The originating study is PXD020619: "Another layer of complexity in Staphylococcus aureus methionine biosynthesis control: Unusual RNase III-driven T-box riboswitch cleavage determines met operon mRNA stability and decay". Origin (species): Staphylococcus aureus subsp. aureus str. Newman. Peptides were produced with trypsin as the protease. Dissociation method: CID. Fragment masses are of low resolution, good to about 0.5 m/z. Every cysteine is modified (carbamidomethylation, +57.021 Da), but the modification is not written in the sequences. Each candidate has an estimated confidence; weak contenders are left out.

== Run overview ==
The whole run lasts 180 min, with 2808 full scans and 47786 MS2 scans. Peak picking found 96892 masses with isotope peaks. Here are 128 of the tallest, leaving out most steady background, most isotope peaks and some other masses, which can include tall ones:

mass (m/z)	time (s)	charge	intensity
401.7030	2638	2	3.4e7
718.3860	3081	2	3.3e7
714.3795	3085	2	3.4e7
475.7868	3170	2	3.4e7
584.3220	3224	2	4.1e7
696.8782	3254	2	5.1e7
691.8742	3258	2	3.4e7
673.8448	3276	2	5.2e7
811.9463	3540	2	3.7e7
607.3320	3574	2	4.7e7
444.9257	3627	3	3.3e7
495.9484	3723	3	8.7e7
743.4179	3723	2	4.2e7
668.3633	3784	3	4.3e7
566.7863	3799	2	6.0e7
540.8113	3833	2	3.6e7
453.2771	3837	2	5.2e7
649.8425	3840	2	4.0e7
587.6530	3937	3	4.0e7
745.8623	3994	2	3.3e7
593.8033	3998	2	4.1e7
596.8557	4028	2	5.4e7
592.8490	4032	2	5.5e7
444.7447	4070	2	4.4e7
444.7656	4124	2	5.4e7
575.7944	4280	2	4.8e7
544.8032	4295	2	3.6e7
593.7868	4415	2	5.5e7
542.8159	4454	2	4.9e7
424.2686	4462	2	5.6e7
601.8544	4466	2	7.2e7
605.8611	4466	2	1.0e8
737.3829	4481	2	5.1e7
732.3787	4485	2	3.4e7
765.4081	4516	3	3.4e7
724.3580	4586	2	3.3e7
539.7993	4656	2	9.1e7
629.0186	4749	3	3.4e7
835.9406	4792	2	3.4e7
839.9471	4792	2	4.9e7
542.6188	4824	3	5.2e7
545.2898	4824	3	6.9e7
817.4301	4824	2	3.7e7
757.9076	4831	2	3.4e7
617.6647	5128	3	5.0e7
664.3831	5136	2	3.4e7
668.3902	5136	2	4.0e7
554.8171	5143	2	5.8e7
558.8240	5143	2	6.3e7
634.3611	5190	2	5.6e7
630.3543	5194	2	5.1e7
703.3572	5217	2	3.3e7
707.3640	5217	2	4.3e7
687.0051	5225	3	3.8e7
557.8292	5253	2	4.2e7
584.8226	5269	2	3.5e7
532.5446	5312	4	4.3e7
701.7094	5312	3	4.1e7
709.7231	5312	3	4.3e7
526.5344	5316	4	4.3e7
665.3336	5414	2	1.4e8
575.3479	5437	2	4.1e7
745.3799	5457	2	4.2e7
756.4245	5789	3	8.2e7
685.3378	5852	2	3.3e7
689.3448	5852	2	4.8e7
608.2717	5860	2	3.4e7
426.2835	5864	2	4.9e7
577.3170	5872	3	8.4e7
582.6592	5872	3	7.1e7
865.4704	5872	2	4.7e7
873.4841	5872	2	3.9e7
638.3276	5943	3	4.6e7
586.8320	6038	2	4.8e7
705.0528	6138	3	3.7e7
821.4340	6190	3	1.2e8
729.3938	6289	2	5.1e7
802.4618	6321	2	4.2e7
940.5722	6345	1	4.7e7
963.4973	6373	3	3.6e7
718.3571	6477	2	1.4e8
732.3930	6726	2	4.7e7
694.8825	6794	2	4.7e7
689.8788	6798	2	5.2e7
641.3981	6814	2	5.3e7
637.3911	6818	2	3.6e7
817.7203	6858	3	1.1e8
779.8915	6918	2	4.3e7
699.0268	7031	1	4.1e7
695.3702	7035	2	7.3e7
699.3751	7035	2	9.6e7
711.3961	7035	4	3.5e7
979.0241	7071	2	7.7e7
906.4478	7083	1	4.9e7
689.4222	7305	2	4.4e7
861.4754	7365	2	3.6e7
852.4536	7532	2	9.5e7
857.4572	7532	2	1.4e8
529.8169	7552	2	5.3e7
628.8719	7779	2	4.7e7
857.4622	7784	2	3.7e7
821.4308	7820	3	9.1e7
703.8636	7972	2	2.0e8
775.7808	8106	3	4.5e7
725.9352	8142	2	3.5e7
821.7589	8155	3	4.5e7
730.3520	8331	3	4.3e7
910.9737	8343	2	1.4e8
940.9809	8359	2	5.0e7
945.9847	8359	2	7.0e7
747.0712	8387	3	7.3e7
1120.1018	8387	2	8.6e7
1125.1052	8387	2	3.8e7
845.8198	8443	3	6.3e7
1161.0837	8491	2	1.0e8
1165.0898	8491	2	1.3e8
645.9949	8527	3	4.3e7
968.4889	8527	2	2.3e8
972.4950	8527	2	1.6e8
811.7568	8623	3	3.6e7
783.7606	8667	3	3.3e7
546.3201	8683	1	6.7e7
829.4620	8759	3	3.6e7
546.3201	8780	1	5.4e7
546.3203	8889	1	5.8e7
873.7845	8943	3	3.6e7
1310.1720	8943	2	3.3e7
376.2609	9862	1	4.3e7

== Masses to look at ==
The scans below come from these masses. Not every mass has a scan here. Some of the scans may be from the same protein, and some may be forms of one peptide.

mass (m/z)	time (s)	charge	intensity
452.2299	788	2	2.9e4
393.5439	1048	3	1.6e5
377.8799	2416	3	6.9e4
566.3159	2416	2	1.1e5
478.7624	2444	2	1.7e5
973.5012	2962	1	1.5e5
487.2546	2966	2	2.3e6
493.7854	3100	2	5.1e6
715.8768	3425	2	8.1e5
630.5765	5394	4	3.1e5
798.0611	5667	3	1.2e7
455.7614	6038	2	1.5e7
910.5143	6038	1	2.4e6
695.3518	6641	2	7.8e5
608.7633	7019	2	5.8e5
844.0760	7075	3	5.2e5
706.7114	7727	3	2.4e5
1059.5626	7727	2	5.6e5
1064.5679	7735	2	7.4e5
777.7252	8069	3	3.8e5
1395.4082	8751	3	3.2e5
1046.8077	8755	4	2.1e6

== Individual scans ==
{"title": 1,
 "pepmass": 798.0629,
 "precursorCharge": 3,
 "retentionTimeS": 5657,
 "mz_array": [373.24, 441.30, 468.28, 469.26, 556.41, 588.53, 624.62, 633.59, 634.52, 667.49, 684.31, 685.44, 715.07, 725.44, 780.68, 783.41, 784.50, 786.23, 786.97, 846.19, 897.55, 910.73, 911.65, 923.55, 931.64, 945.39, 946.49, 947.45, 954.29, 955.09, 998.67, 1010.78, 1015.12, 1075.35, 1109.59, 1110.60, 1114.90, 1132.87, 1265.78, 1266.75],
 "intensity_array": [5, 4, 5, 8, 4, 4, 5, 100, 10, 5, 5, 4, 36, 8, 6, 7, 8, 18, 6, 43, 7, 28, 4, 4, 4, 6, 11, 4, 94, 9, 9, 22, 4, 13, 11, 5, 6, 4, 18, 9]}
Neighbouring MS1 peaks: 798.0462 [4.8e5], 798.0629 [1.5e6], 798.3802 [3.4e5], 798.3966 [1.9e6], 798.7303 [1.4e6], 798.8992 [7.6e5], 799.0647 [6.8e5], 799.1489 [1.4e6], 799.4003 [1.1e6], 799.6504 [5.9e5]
Putative peptide: QDEISEVYYPGLTATHLEQAK 0.80; QDEISEVYYPGLTTAHLEQAK 0.10
Different peptides fit this precursor.
Marked peaks (best match):
373.24,b3
468.28,b4-H2O
469.26,b4-NH3
588.53,y5
633.59,y12++
684.31,b6-H2O
715.07,y13++
725.44,y6
783.41,b7-H2O
846.19,y15++
897.55,y8
910.73,y16++
946.49,b8-H2O
954.29,y17++
998.67,y9
1010.78,y18++
1015.12,b18-H2O++
1075.35,y19++
1109.59,b9-H2O
1132.87,y20++
1265.78,y12
1266.75,y12 isotope

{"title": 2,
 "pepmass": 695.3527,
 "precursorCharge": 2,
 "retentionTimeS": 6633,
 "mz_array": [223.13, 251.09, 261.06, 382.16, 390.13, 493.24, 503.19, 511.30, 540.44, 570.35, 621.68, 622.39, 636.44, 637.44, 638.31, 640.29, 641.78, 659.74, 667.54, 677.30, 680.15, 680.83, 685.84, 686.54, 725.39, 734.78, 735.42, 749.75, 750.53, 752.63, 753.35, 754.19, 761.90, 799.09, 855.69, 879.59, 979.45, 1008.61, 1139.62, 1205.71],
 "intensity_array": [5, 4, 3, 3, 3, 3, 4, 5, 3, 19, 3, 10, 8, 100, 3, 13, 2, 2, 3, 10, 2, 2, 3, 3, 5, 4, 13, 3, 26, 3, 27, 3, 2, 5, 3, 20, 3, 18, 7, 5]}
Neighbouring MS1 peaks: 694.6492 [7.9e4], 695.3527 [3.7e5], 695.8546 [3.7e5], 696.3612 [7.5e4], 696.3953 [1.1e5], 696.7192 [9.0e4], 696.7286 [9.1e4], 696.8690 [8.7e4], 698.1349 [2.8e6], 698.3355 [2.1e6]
Putative peptide: SYMEEIPELIR[+10.0083] 0.99
From: Septation ring formation regulator EzrA (ezrA, A6QHQ1)
Marked peaks:
223.13,a2
251.09,b2
382.16,b3
493.24,b4-H2O
511.30,b4
540.44,y4
570.35,y9++
622.39,b5-H2O
637.44,y5
638.31,y5 isotope
640.29,b5
686.54,prec-H2O++
725.39,a6
735.42,b6-H2O
750.53,y6
753.35,b6
754.19,b6 isotope
879.59,y7
979.45,b8
1008.61,y8
1139.62,y9
1205.71,b10

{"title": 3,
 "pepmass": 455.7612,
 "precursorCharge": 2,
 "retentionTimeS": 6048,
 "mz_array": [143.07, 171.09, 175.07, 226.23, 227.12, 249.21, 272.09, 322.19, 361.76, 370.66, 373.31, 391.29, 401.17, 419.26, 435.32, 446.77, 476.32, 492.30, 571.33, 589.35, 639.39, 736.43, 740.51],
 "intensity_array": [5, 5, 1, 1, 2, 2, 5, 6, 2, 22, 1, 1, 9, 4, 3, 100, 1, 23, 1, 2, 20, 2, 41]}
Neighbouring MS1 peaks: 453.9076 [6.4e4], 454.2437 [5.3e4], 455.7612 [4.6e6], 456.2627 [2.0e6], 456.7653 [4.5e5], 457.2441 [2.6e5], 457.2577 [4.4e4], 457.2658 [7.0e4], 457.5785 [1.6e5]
Putative peptide: GITFGLFR 0.99
From: cysteine-S-conjugate beta-lyase (NWMN_0350, A0A0H3K6W7)
Marked peaks:
143.07,a2
171.09,b2
272.09,b3
322.19,y2
370.66,y6++
401.17,b4-H2O
419.26,b4
435.32,y3
446.77,prec-H2O++
476.32,b5
492.30,y4
571.33,b6-H2O
589.35,b6
639.39,y5
736.43,b7
740.51,y6

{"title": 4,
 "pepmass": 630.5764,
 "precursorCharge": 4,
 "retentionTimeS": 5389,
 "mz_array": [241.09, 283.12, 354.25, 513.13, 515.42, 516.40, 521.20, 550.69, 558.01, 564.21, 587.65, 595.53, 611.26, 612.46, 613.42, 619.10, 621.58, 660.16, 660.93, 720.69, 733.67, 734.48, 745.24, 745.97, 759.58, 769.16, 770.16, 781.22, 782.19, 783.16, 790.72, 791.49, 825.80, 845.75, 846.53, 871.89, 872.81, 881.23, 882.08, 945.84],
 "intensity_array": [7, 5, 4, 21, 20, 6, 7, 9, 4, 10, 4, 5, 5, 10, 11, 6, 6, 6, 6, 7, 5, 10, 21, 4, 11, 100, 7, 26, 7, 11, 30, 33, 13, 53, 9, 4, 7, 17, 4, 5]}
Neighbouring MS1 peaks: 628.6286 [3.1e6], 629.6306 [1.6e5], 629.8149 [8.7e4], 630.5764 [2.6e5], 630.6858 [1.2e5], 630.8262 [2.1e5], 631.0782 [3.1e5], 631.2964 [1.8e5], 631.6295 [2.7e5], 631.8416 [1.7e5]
Putative peptide: LQNHLIQLREDEAEAEDNLLR 0.90
From: Septation ring formation regulator EzrA (ezrA, A6QHQ1)
Marked peaks:
515.42,y4
516.40,y4 isotope
564.21,b14+++
612.46,y5-H2O
613.42,y5-NH3
759.58,y6
781.22,b13++
845.75,b14++
881.23,b15++

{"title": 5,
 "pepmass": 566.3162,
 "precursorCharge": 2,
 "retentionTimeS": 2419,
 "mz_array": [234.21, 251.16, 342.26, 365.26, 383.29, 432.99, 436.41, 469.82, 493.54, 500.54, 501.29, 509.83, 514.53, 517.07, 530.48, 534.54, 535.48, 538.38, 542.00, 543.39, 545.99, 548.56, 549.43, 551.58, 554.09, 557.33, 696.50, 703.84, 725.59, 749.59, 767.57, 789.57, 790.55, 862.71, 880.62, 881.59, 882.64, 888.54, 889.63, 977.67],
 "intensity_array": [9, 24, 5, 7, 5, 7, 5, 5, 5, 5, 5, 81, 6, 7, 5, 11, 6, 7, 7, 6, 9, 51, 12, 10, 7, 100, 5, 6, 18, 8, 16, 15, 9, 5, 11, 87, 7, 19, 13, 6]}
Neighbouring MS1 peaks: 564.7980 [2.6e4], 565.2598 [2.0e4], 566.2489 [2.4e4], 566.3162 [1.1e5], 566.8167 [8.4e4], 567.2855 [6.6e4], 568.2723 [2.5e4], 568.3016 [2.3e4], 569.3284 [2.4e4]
Putative peptide: IHNAEALLDK[+8.0142] 0.99
From: Septation ring formation regulator EzrA (ezrA, A6QHQ1)
Marked peaks:
234.21,b2-NH3
251.16,b2
365.26,b3
383.29,y3
436.41,b4
509.83,y9++
557.33,prec-H2O++
696.50,y6
767.57,y7
862.71,b8
881.59,y8
882.64,y8 isotope
977.67,b9

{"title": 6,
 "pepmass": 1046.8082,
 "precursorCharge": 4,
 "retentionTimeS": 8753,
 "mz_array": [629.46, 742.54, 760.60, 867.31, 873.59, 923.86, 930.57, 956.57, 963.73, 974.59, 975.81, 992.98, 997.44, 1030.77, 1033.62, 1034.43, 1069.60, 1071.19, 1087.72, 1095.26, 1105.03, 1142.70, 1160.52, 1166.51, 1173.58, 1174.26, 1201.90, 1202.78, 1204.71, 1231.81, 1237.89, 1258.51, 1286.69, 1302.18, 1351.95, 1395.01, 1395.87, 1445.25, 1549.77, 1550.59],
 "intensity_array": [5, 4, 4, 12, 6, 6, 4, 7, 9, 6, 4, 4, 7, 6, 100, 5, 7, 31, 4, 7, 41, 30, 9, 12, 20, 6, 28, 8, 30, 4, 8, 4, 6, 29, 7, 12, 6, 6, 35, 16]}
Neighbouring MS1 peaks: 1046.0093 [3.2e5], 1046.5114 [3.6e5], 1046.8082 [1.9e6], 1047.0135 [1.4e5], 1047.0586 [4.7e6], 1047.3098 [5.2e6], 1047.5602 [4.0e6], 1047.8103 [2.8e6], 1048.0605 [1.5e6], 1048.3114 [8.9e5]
Putative peptide: AQQFVDALTLPLVSVSLGGVETILSHPATMSHAALPEEVR 0.90
From: cysteine-S-conjugate beta-lyase (NWMN_0350, A0A0H3K6W7)
Marked peaks:
629.46,y5
867.31,y16++ or y8-NH3
873.59,b8
956.57,b9-H2O
974.59,b9
1030.77,y19++
1033.62,y30+++
1069.60,b10-H2O
1071.19,y31+++
1087.72,b10
1105.03,y32+++ or b22-H2O++
1142.70,y33+++
1173.58,y22++
1201.90,y23++
1204.71,y35+++
1395.01,y27++
1549.77,y30++

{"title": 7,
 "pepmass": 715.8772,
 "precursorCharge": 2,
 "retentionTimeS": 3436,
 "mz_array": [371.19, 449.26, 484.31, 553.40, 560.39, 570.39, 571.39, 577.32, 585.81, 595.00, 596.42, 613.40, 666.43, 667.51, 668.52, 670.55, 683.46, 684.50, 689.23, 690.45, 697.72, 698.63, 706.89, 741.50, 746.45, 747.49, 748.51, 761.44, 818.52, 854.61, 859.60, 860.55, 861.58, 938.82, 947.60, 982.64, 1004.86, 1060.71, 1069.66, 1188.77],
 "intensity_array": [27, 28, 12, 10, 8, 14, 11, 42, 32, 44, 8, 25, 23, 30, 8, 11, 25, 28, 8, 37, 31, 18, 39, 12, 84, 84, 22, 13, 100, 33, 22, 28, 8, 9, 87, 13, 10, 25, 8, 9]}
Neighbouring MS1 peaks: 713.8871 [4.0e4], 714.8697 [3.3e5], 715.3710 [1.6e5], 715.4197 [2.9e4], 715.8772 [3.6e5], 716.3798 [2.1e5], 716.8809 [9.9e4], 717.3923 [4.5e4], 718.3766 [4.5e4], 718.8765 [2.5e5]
Putative peptide: LEQIEGAIQSNTK 0.99
From: cysteine-S-conjugate beta-lyase (NWMN_0350, A0A0H3K6W7)
Marked peaks:
371.19,b3
449.26,y4
484.31,b4
560.39,y5-NH3
577.32,y5
595.00,y11++
596.42,b5-NH3
613.40,b5
670.55,b6
690.45,y6
706.89,prec-H2O++
741.50,b7
761.44,y7
818.52,y8
854.61,b8
947.60,y9
982.64,b9
1060.71,y10
1069.66,b10
1188.77,y11

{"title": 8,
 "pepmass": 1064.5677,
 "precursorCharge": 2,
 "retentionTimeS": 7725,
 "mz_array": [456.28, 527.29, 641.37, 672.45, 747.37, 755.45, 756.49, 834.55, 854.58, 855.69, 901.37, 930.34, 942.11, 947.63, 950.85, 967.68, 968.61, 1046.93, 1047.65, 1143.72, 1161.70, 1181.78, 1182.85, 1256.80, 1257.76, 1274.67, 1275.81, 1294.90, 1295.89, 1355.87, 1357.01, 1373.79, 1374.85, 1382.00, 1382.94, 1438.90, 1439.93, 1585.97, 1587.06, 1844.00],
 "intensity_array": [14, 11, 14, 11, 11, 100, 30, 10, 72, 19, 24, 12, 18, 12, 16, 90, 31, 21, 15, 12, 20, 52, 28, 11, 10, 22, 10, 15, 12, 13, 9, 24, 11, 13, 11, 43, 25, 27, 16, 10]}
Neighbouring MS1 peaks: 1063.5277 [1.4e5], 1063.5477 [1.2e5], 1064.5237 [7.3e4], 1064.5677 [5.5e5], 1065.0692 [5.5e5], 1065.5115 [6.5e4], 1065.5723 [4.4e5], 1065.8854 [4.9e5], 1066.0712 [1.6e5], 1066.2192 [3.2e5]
Putative peptide: EVVSQFGSLDVLVNNAGITR[+10.0083] 0.99
From: 3-oxoacyl-[acyl-carrier-protein] reductase FabG (fabG, P0A0H9)
Marked peaks:
456.28,y4
527.29,y5
641.37,y6
672.45,b6-H2O
747.37,b7
755.45,y7
756.49,y7 isotope
834.55,b8
854.58,y8
855.69,y8 isotope
901.37,y17++
947.63,b9
950.85,y18++
967.68,y9
968.61,y9 isotope
1143.72,b11-H2O
1161.70,b11
1181.78,y11
1182.85,y11 isotope
1256.80,b12-H2O
1274.67,b12
1275.81,b12 isotope
1294.90,y12
1295.89,y12 isotope
1355.87,b13-H2O
1357.01,b13-H2O isotope
1373.79,b13
1374.85,b13 isotope
1382.00,y13
1382.94,y13 isotope
1438.90,y14
1439.93,y14 isotope
1585.97,y15
1587.06,y15 isotope

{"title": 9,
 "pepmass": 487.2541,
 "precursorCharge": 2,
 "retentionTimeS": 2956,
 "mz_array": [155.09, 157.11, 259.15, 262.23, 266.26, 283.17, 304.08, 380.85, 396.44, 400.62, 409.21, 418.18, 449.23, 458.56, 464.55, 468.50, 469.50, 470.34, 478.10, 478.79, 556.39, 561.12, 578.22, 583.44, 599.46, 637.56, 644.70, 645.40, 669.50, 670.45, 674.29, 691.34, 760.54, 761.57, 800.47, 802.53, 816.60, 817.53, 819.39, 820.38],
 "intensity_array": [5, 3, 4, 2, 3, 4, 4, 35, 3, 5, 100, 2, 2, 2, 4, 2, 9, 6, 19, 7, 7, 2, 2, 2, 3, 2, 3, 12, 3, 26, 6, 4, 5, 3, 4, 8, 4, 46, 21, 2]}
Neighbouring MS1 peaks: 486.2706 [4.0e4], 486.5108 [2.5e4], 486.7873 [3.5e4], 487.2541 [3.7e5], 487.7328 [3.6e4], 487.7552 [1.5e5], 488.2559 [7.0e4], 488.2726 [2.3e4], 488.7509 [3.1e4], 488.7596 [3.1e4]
Putative peptide: GVFNCIQK[+8.0142] 0.99
From: 3-oxoacyl-[acyl-carrier-protein] reductase FabG (fabG, P0A0H9)
Marked peaks:
155.09,y1
157.11,b2
266.26,y2-NH3
283.17,y2
304.08,b3
409.21,y6++
418.18,b4
478.10,prec-H2O++
556.39,y4
578.22,b5
670.45,y5
674.29,b6-NH3
691.34,b6
800.47,y6-NH3
817.53,y6
819.39,b7
820.38,b7 isotope

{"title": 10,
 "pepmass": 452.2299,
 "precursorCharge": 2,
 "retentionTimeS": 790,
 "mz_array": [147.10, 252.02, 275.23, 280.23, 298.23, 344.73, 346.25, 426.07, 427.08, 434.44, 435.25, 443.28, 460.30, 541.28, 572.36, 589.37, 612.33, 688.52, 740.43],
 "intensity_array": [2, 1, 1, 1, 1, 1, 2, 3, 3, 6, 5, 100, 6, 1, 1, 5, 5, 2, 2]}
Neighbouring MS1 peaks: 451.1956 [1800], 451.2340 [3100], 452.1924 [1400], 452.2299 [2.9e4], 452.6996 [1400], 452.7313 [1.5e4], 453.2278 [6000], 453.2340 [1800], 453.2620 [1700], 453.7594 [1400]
Putative peptide: QSVENAQK 0.99
From: cysteine-S-conjugate beta-lyase (NWMN_0350, A0A0H3K6W7)
Marked peaks:
275.23,y2
298.23,b3-NH3
346.25,y3
427.08,b4-NH3
443.28,prec-H2O++
460.30,y4
541.28,b5-NH3
589.37,y5
612.33,b6-NH3
688.52,y6
740.43,b7-NH3

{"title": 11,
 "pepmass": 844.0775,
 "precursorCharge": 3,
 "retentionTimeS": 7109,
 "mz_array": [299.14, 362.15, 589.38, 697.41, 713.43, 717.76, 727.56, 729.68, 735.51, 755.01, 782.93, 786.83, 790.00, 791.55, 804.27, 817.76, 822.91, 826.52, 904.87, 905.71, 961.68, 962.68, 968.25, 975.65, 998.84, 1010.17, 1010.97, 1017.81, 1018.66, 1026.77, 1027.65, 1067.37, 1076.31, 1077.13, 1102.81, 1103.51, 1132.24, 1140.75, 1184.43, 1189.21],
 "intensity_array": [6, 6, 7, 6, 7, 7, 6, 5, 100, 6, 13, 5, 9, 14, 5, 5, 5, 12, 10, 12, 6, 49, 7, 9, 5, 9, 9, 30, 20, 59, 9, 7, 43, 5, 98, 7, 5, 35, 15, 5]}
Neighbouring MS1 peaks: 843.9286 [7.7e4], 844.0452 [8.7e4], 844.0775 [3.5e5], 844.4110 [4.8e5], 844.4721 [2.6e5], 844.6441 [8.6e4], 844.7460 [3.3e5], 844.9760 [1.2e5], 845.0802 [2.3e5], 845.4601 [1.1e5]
Putative peptide: YSEVQDNLQYLEDHVTVINDK[+8.0142] 0.99
From: Septation ring formation regulator EzrA (ezrA, A6QHQ1)
Marked peaks:
362.15,b3-H2O
697.41,y6
717.76,y18+++
727.56,y12++
790.00,y20+++
791.55,y13++
904.87,y15++
962.68,y16++
968.25,b16++
1017.81,b17++ or y17-H2O++
1026.77,y17++
1076.31,y18++
1140.75,y19++
1184.43,y20++

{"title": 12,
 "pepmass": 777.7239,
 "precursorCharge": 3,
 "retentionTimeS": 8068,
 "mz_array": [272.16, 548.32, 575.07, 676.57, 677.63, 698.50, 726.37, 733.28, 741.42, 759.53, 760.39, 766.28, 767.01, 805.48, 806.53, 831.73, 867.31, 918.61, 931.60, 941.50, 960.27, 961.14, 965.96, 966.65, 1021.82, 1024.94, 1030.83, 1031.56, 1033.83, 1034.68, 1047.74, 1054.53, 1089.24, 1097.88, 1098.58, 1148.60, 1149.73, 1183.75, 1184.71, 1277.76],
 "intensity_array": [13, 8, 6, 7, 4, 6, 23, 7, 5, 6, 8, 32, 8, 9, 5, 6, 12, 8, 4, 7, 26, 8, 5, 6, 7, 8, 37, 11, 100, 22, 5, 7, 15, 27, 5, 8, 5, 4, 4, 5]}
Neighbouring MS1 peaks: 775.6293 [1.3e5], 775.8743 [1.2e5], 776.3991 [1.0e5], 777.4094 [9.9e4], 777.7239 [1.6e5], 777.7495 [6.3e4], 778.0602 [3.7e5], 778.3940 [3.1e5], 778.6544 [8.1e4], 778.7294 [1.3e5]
Putative peptide: HQFGEAASLLETEIEKFEPR 0.99
From: Septation ring formation regulator EzrA (ezrA, A6QHQ1)
Marked peaks:
272.16,y2
548.32,y4
575.07,y9++
698.50,b13-H2O++
726.37,y19-H2O+++ or y19-NH3+++
741.42,b7
805.48,y6
806.53,y6 isotope
831.73,y14++
867.31,y15++
918.61,y7
931.60,y16++
941.50,b9
960.27,y17++
965.96,b17++
1024.94,y18-H2O++ or y18-NH3++
1030.83,b18++
1033.83,y18++
1047.74,y8
1054.53,b10
1097.88,y19++
1148.60,y9
1149.73,y9 isotope
1183.75,b11
1277.76,y10

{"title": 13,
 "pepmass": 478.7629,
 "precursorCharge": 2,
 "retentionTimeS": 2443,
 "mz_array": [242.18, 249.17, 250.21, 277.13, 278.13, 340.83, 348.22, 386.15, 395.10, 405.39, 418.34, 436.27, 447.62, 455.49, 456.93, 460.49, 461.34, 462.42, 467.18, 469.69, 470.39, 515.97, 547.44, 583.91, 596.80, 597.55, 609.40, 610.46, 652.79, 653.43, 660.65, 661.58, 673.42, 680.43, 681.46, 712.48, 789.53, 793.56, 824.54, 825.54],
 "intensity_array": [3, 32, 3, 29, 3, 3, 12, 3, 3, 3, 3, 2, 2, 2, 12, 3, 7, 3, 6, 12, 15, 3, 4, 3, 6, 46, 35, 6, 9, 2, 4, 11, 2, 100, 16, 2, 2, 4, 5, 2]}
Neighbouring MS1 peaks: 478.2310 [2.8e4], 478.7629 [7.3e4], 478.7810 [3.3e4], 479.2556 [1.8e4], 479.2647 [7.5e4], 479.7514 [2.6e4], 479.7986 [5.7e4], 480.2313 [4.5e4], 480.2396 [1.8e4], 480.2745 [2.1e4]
Putative peptide: YLAPVEEK[+8.0142] 0.95
From: Septation ring formation regulator EzrA (ezrA, A6QHQ1)
Marked peaks:
249.17,a2
277.13,b2
340.83,y6++
348.22,b3
469.69,prec-H2O++
609.40,y5
610.46,y5 isotope
673.42,b6
680.43,y6
681.46,y6 isotope
793.56,y7

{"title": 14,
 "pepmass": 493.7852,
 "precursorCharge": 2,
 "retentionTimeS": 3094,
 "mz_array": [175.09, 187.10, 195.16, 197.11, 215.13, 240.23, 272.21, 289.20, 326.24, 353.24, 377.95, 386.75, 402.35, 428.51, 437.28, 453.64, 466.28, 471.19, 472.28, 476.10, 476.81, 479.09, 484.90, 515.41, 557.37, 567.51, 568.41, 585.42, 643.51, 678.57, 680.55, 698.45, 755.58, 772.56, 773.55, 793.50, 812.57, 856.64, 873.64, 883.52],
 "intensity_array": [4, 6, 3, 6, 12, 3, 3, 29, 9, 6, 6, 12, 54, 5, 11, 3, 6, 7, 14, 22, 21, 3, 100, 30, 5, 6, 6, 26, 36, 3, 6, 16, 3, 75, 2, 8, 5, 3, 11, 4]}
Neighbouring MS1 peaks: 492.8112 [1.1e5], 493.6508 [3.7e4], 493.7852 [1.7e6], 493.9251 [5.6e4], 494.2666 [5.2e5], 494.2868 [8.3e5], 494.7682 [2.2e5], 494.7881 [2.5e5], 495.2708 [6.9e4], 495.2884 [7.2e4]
Putative peptide: LTEQILNR 0.50; ITEQILNR 0.50
These differ only by I and L, which have the same mass.
From: cysteine-S-conjugate beta-lyase (NWMN_0350, A0A0H3K6W7)
Marked peaks (best match):
175.09,y1
197.11,b2-H2O
215.13,b2
272.21,y2-NH3
289.20,y2
326.24,b3-H2O
386.75,y6++
402.35,y3
437.28,y7++
472.28,b4
484.90,prec-H2O++
515.41,y4
557.37,a5
567.51,b5-H2O
585.42,b5
643.51,y5
680.55,b6-H2O
698.45,b6
755.58,y6-NH3
772.56,y6
773.55,y6 isotope
812.57,b7
873.64,y7

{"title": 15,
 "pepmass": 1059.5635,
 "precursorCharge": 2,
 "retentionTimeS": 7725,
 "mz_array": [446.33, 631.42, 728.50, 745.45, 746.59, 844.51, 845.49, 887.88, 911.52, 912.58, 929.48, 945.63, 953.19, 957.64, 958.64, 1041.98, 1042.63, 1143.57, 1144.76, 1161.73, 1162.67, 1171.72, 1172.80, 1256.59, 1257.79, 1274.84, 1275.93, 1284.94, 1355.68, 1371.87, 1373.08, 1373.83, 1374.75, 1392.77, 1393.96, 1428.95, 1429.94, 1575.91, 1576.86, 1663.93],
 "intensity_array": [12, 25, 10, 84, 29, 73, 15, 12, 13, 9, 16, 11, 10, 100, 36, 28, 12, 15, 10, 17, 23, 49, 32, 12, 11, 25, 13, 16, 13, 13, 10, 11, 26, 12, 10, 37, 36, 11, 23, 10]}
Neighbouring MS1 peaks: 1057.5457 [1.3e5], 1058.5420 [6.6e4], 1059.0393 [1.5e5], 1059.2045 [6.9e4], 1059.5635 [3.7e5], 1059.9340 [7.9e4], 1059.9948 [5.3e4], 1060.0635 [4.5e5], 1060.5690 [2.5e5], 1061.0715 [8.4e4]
Compared with scan 8, the neutral mass is about 10.01 Da lighter. The peaks in common include scan 8's b11, b12 and b13. Moved by the same mass: scan 8's y4 to 446.33, y6 to 631.42, y7 to 745.45, y8 to 844.51, y9 to 957.64.
Putative peptide: EVVSQFGSLDVLVNNAGITR 0.99
From: 3-oxoacyl-[acyl-carrier-protein] reductase FabG (fabG, P0A0H9)
Marked peaks:
446.33,y4
631.42,y6
728.50,y7-NH3
745.45,y7
746.59,y7 isotope
844.51,y8
845.49,y8 isotope
929.48,b9-H2O
945.63,y18++
957.64,y9
958.64,y9 isotope
1143.57,b11-H2O
1144.76,b11-H2O isotope
1161.73,b11
1171.72,y11
1172.80,y11 isotope
1274.84,b12
1275.93,b12 isotope
1284.94,y12
1371.87,y13
1373.83,b13
1428.95,y14
1429.94,y14 isotope
1575.91,y15

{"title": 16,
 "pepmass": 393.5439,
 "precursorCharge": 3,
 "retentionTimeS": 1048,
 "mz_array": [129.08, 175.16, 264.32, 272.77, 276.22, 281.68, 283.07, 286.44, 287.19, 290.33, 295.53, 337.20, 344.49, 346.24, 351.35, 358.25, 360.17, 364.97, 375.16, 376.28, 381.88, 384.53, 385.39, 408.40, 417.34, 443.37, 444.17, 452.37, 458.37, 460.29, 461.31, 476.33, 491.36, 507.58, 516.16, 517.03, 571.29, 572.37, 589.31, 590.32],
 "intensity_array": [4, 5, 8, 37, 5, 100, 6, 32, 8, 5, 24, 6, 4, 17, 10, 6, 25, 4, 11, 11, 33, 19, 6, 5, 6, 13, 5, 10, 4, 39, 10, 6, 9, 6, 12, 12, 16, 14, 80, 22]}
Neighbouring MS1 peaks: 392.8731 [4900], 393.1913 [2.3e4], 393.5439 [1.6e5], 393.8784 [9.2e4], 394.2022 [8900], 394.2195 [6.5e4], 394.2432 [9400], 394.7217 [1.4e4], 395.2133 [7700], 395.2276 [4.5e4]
Compared with scan 10, this peptide measures about 275.16 Da heavier. The peaks in common include that scan's y3, y4 and y5.
Putative peptide: FKQSVENAQK 0.99
From: cysteine-S-conjugate beta-lyase (NWMN_0350, A0A0H3K6W7)
Marked peaks:
129.08,y1-H2O
276.22,b2
295.53,y5++ or b5++
346.24,y3
351.35,b6-H2O++
360.17,b6++
376.28,a3
417.34,b7++
452.37,y8++
460.29,y4
461.31,y4 isotope
491.36,b4
517.03,b9++
571.29,y5-H2O
589.31,y5

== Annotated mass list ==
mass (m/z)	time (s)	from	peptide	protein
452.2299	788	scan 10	QSVENAQK	cysteine-S-conjugate beta-lyase (A0A0H3K6W7)
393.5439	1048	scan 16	FKQSVENAQK	cysteine-S-conjugate beta-lyase (A0A0H3K6W7)
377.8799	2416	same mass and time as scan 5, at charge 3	IHNAEALLDK[+8.0142]	ezrA
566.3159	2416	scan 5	IHNAEALLDK[+8.0142]	ezrA
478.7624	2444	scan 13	YLAPVEEK[+8.0142]	ezrA
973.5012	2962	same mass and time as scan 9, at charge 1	GVFNCIQK[+8.0142]	fabG
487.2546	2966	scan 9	GVFNCIQK[+8.0142]	fabG
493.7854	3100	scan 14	LTEQILNR (I or L uncertain)	cysteine-S-conjugate beta-lyase (A0A0H3K6W7)
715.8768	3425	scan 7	LEQIEGAIQSNTK	cysteine-S-conjugate beta-lyase (A0A0H3K6W7)
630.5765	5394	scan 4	LQNHLIQLREDEAEAEDNLLR	ezrA
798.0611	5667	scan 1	QDEISEVYYPGLTATHLEQAK (uncertain)	-
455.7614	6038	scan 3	GITFGLFR	cysteine-S-conjugate beta-lyase (A0A0H3K6W7)
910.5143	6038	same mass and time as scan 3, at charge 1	GITFGLFR	cysteine-S-conjugate beta-lyase (A0A0H3K6W7)
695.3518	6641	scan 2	SYMEEIPELIR[+10.0083]	ezrA
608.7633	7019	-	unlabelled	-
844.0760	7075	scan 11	YSEVQDNLQYLEDHVTVINDK[+8.0142]	ezrA
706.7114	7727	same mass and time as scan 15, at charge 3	EVVSQFGSLDVLVNNAGITR	fabG
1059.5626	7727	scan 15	EVVSQFGSLDVLVNNAGITR	fabG
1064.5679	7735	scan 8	EVVSQFGSLDVLVNNAGITR[+10.0083]	fabG
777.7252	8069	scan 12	HQFGEAASLLETEIEKFEPR	ezrA
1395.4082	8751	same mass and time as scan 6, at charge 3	AQQFVDALTLPLVSVSLGGVETILSHPATMSHAALPEEVR	cysteine-S-conjugate beta-lyase (A0A0H3K6W7)
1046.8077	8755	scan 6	AQQFVDALTLPLVSVSLGGVETILSHPATMSHAALPEEVR	cysteine-S-conjugate beta-lyase (A0A0H3K6W7)

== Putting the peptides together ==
- Scans 2, 4, 5, 11, 12 and 13: 6 peptides of Septation ring formation regulator EzrA (ezrA, A6QHQ1). These scans cover residues 80-97, 161-180, 212-222, 378-398 and 402-422 of its 564 residues.
- Scans 3, 6, 7, 10, 14 and 16: 6 peptides of cysteine-S-conjugate beta-lyase (NWMN_0350, A0A0H3K6W7). These scans cover residues 105-112, 125-137, 250-259, 303-342 and 346-353 of its 386 residues.
- Scans 8, 9 and 15: 2 peptides of 3-oxoacyl-[acyl-carrier-protein] reductase FabG (fabG, P0A0H9). These scans cover residues 75-94 and 116-123 of its 246 residues.